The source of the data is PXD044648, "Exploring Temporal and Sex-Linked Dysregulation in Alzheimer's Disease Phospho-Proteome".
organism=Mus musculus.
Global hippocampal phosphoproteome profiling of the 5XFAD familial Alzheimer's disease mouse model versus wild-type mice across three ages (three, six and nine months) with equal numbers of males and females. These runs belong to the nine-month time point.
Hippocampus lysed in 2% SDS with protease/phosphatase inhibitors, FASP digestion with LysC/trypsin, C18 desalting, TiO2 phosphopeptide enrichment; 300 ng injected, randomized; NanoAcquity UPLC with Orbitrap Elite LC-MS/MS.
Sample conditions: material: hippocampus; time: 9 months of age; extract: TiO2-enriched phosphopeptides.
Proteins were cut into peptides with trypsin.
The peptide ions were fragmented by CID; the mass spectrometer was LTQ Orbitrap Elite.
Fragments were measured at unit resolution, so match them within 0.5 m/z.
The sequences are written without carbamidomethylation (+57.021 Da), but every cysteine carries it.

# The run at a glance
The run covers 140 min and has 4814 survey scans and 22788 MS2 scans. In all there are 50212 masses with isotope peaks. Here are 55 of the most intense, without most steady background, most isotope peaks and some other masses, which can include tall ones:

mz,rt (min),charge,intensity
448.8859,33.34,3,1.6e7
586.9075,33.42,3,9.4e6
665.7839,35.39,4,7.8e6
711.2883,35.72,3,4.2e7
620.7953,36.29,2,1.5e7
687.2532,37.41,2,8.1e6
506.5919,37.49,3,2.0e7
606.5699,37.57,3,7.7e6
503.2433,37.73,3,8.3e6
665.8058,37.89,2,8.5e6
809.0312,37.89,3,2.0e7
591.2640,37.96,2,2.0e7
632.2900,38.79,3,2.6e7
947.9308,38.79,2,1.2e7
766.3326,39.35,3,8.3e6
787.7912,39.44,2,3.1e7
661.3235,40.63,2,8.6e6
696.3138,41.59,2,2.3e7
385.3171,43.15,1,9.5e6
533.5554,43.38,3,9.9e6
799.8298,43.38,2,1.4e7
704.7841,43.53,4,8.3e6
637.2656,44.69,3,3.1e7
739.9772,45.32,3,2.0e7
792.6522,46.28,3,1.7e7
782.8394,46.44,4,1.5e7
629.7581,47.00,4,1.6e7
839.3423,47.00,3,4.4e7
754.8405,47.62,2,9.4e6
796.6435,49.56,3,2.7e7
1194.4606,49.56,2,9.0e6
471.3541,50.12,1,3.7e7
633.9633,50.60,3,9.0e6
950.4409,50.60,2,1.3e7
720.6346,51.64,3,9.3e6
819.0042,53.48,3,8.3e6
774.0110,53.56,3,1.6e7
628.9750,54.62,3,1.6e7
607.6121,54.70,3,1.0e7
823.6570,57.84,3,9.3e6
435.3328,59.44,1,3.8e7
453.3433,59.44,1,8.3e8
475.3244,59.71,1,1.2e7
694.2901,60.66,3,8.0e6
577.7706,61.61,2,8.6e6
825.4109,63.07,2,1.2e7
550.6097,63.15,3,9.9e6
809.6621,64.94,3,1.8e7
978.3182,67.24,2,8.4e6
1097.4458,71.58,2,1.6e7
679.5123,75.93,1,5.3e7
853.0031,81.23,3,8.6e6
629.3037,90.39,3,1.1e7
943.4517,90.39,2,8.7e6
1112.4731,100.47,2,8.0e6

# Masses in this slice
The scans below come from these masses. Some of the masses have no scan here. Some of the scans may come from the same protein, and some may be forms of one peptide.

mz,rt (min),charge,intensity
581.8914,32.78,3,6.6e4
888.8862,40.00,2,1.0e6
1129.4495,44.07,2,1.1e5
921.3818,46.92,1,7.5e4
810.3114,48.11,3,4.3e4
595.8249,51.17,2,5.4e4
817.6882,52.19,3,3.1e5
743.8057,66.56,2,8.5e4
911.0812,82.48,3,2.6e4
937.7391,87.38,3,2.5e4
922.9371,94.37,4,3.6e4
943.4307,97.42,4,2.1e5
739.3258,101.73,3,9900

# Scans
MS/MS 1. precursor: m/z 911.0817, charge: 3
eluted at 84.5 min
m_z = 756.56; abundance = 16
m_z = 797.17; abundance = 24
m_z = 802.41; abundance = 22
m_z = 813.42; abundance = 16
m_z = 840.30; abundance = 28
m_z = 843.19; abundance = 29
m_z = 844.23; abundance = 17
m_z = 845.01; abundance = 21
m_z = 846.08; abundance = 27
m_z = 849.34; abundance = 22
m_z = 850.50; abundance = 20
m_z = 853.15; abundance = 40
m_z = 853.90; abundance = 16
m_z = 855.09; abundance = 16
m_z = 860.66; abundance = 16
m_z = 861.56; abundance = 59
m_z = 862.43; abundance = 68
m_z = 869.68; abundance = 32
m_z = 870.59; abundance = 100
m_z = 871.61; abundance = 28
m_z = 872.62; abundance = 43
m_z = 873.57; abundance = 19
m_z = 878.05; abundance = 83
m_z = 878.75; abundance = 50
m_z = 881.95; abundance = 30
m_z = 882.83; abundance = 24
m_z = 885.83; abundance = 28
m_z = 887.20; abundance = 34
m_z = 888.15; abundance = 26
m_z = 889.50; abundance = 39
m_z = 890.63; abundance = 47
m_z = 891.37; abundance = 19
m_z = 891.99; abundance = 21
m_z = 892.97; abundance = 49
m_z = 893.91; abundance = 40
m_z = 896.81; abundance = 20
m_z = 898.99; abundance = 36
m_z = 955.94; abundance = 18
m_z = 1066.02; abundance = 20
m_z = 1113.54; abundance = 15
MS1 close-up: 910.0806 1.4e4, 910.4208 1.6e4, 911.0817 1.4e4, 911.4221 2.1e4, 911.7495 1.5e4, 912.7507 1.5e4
Top candidate: TGNAYLTAELST[Phospho]PDGSVADGEILDNK (prob. 25%); TGNAYLTAELSTPDGS[Phospho]VADGEILDNK (prob. 15%); TGNAYLTAELS[Phospho]TPDGSVADGEILDNK (prob. 15%); T[Phospho]GNAYLTAELSTPDGSVADGEILDNK (prob. 5%)
The doubt is over which residue is modified.
Annotation (first sequence): 849.34 is y16(2+), 870.59 is b17-18(2+), 878.75 is p-98(3+)

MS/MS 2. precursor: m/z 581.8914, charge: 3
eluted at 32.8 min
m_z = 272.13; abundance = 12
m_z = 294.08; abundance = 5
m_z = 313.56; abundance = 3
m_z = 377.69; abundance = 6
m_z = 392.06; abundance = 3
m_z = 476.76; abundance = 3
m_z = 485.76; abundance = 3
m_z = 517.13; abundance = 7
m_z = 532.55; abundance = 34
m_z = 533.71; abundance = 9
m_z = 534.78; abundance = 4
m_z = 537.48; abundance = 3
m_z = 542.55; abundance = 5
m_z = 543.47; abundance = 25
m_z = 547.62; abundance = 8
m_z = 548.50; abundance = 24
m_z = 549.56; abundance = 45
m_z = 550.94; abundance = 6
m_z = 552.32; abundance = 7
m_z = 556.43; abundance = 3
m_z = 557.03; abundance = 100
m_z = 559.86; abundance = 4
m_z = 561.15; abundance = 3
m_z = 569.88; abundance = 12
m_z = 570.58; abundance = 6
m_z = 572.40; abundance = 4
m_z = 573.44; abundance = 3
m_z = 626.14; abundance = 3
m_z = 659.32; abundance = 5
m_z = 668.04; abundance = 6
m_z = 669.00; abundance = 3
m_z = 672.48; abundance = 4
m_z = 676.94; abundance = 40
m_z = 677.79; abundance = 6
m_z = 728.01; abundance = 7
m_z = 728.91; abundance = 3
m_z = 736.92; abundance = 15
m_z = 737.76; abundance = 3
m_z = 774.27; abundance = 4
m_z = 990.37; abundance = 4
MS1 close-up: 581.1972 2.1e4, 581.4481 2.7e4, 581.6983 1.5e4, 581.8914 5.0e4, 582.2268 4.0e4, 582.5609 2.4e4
Top candidate: HSS[Phospho]PHQSEDEEEPR (prob. 65%); HS[Phospho]SPHQSEDEEEPR (prob. 35%)
The doubt is over which residue is modified.
Annotation (first sequence): 272.13 is y2 +PR, 659.32 is y5 +EEE, 774.27 is y6 +D, 990.37 is y8 +SE, 559.86 is y9(2+) +Q, 676.94 is y11(2+) +PH, 392.06 is b3 +HSS[Phospho], 626.14 is b5 +PH, 313.56 is b5(2+), 377.69 is b6(2+) +Q, 543.47 is b9(2+) +SED, 672.48 is b11(2+) +EE, 736.92 is b12(2+) +E, 294.08 is b3-98, 549.56 is p-98(3+)

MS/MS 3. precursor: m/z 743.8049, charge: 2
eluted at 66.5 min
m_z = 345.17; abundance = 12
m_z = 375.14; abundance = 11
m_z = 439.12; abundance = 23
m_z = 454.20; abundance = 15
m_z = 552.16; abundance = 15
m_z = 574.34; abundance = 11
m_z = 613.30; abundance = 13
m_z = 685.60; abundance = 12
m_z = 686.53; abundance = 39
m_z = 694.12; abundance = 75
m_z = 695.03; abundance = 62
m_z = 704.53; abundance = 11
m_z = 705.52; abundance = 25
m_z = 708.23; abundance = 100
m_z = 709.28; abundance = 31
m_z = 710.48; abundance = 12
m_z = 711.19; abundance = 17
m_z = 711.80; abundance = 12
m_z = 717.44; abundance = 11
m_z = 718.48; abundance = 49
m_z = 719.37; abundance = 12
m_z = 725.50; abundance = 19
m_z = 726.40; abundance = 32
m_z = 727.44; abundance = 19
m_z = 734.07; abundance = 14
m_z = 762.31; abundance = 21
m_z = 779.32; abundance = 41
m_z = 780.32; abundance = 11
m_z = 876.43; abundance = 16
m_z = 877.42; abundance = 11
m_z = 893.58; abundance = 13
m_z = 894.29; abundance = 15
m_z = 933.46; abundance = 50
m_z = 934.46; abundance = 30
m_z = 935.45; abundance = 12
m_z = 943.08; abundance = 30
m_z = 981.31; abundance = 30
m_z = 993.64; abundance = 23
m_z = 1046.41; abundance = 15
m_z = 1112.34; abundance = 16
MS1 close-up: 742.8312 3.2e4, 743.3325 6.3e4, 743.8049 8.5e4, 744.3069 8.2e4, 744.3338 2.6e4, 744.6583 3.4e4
Top candidate: FNLMSDAPGDS[Phospho]PR (prob. 99%)
Annotation: 439.12 is y3 +S[Phospho]PR, 708.23 is y6 +PGD, 894.29 is y8 +DA, 981.31 is y9 +S, 1112.34 is y10 +M, 613.30 is y11(2+) +L, 375.14 is b3 +FNL, 876.43 is b8, 933.46 is b9 +G, 762.31 is b7-17, 779.32 is y7 or b7, 709.28 is y6 13C, 877.42 is b8 13C, 934.46 is b9 13C

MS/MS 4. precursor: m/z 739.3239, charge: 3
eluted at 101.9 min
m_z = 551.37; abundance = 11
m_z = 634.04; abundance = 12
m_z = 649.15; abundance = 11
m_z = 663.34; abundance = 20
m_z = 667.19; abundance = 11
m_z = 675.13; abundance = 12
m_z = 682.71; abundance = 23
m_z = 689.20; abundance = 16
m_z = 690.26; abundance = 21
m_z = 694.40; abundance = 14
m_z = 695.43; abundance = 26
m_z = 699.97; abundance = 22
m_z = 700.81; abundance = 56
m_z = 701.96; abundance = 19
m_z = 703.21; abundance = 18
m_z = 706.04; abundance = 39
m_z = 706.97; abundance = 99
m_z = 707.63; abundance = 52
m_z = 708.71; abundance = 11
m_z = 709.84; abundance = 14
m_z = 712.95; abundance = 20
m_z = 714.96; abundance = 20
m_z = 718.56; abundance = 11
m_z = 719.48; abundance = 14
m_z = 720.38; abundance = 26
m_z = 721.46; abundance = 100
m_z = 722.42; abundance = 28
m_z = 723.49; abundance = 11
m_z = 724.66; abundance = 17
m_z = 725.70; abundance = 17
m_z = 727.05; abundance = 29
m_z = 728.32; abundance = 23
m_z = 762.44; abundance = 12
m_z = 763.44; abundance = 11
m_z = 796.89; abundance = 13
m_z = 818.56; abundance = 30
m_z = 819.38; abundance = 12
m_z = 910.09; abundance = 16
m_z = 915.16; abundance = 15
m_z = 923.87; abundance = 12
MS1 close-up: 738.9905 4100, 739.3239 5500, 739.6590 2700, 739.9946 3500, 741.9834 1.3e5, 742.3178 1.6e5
Top candidate: SS[Phospho]DPLGDTASNLGSAVDELMR picked at isotope +1 (prob. 10%); S[Phospho]SDPLGDTASNLGSAVDELMR picked at isotope +1 (prob. 10%); SSDPLGDTASNLGS[Phospho]AVDELMR picked at isotope +1 (prob. 10%); SSDPLGDTAS[Phospho]NLGSAVDELMR picked at isotope +1 (prob. 5%)
The doubt is over which residue is modified.
Annotation (first sequence): 663.34 is y5, 762.44 is y6 +V, 818.56 is y16(2+), 706.04 is p-98(3+)

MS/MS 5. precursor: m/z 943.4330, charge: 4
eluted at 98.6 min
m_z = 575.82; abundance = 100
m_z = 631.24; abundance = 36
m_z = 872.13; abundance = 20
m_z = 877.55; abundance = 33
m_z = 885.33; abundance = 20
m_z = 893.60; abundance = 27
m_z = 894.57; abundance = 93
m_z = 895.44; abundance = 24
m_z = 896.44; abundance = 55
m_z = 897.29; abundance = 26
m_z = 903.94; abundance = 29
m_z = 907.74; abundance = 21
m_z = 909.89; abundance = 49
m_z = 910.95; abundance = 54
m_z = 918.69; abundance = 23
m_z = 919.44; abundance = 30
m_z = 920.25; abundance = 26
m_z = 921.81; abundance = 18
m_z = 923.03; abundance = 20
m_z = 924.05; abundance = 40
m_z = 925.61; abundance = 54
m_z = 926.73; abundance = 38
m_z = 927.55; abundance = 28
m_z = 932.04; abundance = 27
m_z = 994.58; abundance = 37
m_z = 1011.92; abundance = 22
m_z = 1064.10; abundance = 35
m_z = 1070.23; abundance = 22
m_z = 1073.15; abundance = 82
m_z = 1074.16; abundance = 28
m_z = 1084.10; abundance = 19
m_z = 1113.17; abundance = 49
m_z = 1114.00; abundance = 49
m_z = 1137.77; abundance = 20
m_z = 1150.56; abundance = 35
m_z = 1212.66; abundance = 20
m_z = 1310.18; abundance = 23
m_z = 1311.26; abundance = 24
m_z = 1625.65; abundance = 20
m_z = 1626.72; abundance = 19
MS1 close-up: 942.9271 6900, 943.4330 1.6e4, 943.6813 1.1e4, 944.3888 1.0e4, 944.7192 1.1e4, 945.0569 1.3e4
Top candidate: unassigned

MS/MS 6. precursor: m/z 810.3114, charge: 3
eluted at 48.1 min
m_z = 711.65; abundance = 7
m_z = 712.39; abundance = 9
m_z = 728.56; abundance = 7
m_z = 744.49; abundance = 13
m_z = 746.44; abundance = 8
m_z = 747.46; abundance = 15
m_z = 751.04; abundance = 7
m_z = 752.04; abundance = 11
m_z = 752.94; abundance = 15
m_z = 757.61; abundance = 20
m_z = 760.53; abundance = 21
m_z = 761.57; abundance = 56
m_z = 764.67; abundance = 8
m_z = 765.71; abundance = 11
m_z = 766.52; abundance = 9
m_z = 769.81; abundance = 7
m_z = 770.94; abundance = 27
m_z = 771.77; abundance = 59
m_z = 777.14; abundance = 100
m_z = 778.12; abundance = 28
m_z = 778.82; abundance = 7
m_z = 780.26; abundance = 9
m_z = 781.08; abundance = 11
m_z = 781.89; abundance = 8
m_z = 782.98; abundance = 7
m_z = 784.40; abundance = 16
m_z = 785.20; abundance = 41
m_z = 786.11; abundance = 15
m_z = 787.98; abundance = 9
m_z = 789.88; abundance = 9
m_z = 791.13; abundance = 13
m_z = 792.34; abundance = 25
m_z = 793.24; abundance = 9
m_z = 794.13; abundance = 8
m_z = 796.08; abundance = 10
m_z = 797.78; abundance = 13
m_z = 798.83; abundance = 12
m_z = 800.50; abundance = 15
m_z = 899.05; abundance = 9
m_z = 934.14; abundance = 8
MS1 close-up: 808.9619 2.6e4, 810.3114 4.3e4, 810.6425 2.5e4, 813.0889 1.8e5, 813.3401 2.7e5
Top candidate: IYYS[Phospho]EETSSDQGNEDEEEPK (prob. 25%); IYYSEETS[Phospho]SDQGNEDEEEPK (prob. 10%); IYYSEETSS[Phospho]DQGNEDEEEPK (prob. 10%); IYYSEET[Phospho]SSDQGNEDEEEPK (prob. 5%)
The doubt is over which residue is modified.
Annotation (first sequence): 746.44 is y6

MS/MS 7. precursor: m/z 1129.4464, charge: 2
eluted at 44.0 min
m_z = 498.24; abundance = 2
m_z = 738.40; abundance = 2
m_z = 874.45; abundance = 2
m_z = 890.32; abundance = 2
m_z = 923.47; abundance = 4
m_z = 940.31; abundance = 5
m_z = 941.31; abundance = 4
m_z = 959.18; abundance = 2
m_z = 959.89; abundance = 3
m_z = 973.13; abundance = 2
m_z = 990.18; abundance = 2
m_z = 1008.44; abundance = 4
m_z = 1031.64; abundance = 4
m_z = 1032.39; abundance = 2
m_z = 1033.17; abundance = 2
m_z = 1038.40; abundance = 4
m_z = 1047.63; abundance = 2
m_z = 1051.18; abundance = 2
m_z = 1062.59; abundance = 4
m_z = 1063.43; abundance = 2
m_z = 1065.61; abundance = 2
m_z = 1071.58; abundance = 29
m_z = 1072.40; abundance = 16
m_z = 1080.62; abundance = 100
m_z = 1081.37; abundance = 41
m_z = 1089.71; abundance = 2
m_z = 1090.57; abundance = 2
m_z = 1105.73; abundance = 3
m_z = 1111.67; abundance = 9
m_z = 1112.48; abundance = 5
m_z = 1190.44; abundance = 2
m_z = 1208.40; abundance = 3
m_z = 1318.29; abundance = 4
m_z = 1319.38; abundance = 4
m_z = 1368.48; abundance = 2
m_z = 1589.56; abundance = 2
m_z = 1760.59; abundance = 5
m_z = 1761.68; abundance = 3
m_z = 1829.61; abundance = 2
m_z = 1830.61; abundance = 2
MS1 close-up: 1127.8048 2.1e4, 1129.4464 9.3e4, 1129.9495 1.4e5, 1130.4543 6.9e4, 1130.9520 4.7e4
Top candidate: LEAVSHTSDMHCGYGDS[Phospho]PSK (prob. 80%); LEAVSHTSDMHCGYGDSPS[Phospho]K (prob. 15%)
The doubt is over which residue is modified.
Annotation (first sequence): 890.32 is y8, 1318.29 is y11 +MHC, 923.47 is y16(2+), 1008.44 is y18(2+) +AV, 738.40 is b7, 940.31 is b9 +SD, 1071.58 is b10 +M, 1208.40 is b11 +H, 1368.48 is b12 +C, 1760.59 is b16, 874.45 is y16-98(2+), 1190.44 is b11-18, 1829.61 is b17-98, 1080.62 is p-98(2+), 941.31 is b9 13C, 1072.40 is b10 13C, 1761.68 is b16 13C, 1830.61 is b17-98 13C

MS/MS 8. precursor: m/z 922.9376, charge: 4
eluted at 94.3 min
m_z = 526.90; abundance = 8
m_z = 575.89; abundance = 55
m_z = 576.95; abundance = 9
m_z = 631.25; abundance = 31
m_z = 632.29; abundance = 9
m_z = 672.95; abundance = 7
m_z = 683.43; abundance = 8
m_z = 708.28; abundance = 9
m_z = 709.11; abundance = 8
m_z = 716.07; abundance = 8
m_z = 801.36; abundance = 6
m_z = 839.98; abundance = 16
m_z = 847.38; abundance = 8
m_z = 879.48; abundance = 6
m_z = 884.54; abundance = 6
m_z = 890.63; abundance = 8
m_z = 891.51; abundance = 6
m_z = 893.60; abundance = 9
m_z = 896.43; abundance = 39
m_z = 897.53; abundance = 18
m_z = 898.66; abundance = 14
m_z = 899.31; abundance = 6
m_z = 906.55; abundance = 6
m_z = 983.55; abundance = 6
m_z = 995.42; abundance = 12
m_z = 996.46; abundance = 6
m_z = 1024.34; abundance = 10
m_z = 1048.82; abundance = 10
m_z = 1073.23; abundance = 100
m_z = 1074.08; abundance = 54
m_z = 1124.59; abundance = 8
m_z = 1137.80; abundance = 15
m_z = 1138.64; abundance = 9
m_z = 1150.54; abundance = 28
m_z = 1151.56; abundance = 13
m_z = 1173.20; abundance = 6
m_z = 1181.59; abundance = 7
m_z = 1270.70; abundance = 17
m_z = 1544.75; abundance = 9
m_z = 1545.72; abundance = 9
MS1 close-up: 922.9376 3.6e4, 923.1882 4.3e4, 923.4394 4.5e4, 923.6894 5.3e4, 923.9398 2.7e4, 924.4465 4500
Top candidate: EGSLGDELLPLGYAEPEPQEGASAGAPS[Phospho]PTLELASR (prob. 50%); EGSLGDELLPLGYAEPEPQEGASAGAPSPTLELAS[Phospho]R (prob. 30%); EGSLGDELLPLGYAEPEPQEGASAGAPSPT[Phospho]LELASR (prob. 5%)
The doubt is over which residue is modified.
Annotation (first sequence): 1150.54 is y10, 575.89 is y10(2+), 847.38 is y17(2+), 1073.23 is y21(2+), 1137.80 is y22(2+) +E, 1173.20 is y23(2+) +A, 801.36 is b8, 1124.59 is b11 +LPL, 1181.59 is b12 +G, 672.95 is b13(2+) +Y, 1544.75 is b15 +AE, 526.90 is y10-98(2+), 896.43 is b9-18, 983.55 is a10, 1024.34 is y20(2+) or y21-98(2+), 897.53 is b9-18 13C, 1151.56 is y10 13C, 1545.72 is b15 13C

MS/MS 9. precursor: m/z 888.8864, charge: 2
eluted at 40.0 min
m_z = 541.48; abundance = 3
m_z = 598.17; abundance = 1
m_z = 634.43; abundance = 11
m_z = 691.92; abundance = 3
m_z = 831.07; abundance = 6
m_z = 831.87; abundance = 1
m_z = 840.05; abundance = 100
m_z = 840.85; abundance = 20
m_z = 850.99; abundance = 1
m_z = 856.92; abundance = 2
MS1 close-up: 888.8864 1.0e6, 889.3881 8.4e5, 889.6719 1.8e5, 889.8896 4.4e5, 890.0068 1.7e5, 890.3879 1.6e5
Top candidate: GGLS[Phospho]DGEGPPGGRGEAQR (prob. 60%)
Annotation: 541.48 is y11(2+), 634.43 is y13(2+) +GE, 691.92 is y14(2+) +D, 598.17 is b7-98, 840.05 is p-98(2+)

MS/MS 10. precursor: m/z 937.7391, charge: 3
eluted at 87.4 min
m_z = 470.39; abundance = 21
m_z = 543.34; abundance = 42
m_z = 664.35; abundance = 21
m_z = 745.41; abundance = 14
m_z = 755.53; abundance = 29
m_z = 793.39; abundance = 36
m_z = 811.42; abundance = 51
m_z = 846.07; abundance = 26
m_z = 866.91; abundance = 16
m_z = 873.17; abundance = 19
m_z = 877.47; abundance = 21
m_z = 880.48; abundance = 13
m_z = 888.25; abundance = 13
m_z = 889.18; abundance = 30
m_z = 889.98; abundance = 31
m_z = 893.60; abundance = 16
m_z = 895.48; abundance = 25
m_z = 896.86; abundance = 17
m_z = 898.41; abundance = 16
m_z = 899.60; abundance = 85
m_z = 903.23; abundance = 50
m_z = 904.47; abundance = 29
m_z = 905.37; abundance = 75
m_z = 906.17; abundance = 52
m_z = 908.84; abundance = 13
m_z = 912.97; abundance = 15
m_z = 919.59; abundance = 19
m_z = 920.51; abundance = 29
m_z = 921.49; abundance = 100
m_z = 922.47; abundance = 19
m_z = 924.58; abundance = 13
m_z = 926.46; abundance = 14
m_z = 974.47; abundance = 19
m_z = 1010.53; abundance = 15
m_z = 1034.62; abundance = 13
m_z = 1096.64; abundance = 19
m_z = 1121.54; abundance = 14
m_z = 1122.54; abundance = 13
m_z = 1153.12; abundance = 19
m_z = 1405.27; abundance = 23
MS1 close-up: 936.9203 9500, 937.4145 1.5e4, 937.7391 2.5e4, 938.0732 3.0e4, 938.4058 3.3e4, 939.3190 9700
Top candidate: TGNAYLTAELST[Phospho]PDGS[Phospho]VADGEILDNK (prob. 80%); TGNAYLTAELS[Phospho]TPDGS[Phospho]VADGEILDNK (prob. 5%)
The doubt is over which residue is modified.
Annotation (first sequence): 903.23 is y8, 974.47 is y9 +A, 755.53 is y14(2+), 846.07 is y15(2+) +T[Phospho], 1010.53 is y18(2+) +ELS, 921.49 is b9, 1034.62 is b10 +L, 1121.54 is b11 +S, 919.59 is b17(2+), 880.48 is y16-18(2+), 896.86 is y17-98(2+), 1096.64 is y20(2+) or b21-18(2+), 1153.12 is y21(2+) or b22-18(2+), 905.37 is p-98(3+), 922.47 is b9 13C

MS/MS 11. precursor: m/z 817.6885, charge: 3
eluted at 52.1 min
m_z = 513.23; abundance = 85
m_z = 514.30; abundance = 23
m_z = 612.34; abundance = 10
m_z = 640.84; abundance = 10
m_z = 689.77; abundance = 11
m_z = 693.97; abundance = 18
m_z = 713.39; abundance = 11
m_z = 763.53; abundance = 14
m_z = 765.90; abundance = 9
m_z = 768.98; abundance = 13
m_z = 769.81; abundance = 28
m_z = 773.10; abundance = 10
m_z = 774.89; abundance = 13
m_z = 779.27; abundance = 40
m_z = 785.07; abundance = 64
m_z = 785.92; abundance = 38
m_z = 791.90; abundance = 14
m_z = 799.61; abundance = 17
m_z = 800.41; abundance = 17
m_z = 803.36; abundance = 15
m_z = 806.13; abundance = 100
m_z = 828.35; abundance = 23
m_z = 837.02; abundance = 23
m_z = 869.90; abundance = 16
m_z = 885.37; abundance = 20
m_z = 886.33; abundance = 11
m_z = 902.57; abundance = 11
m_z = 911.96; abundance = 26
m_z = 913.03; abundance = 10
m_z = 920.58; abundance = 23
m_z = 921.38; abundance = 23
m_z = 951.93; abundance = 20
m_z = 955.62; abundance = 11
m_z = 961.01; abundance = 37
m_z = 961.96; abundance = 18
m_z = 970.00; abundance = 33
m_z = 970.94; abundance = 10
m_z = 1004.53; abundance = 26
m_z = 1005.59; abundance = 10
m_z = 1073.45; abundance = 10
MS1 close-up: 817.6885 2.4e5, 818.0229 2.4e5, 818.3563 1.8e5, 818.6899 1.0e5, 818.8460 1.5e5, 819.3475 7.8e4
Top candidate: SVSESHT[Phospho]PCPSESTGDTVPLQR (prob. 35%); S[Phospho]VSESHTPCPSESTGDTVPLQR (prob. 25%); SVS[Phospho]ESHTPCPSESTGDTVPLQR (prob. 15%); SVSES[Phospho]HTPCPSESTGDTVPLQR (prob. 10%)
The doubt is over which residue is modified.
Annotation (first sequence): 513.23 is y4, 612.34 is y5 +V, 713.39 is y6 +T, 828.35 is y7 +D, 885.37 is y8 +G, 1073.45 is y10 +ST, 693.97 is y13(2+) +PSE, 689.77 is b12(2+), 869.90 is b16(2+), 970.00 is b18(2+) +TV, 640.84 is b12-98(2+), 774.89 is b14-18(2+), 763.53 is b15-98(2+), 803.36 is b15-18(2+), 961.01 is b18-18(2+), 785.07 is p-98(3+), 514.30 is y4 13C, 886.33 is y8 13C

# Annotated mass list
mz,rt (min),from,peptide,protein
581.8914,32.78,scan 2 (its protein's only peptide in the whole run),HSS[Phospho]PHQSEDEEEPR (site uncertain),Gys1 (rests on one peptide)
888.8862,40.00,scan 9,GGLS[Phospho]DGEGPPGGRGEAQR (uncertain),"Sv2a, if the peptide is right"
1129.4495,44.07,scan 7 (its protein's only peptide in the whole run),LEAVSHTSDMHCGYGDS[Phospho]PSK (site uncertain),Cap1 (rests on one peptide)
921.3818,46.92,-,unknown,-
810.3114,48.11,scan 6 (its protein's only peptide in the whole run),IYYS[Phospho]EETSSDQGNEDEEEPK (only a guess),"Plcg1, if the peptide is right (rests on one peptide)"
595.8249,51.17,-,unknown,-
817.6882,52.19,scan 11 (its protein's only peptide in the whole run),SVSESHT[Phospho]PCPSESTGDTVPLQR (site uncertain),Tbc1d22a (rests on one peptide)
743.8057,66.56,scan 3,FNLMSDAPGDS[Phospho]PR,Pcdh1
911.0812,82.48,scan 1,TGNAYLTAELST[Phospho]PDGSVADGEILDNK (only a guess),"Trim2, if the peptide is right"
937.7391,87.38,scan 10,TGNAYLTAELST[Phospho]PDGS[Phospho]VADGEILDNK (site uncertain),Trim2
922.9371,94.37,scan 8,EGSLGDELLPLGYAEPEPQEGASAGAPS[Phospho]PTLELASR (site uncertain),Kctd12
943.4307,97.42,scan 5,unknown,-
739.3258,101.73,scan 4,SS[Phospho]DPLGDTASNLGSAVDELMR picked at isotope +1 (only a guess),"Huwe1, if the peptide is right"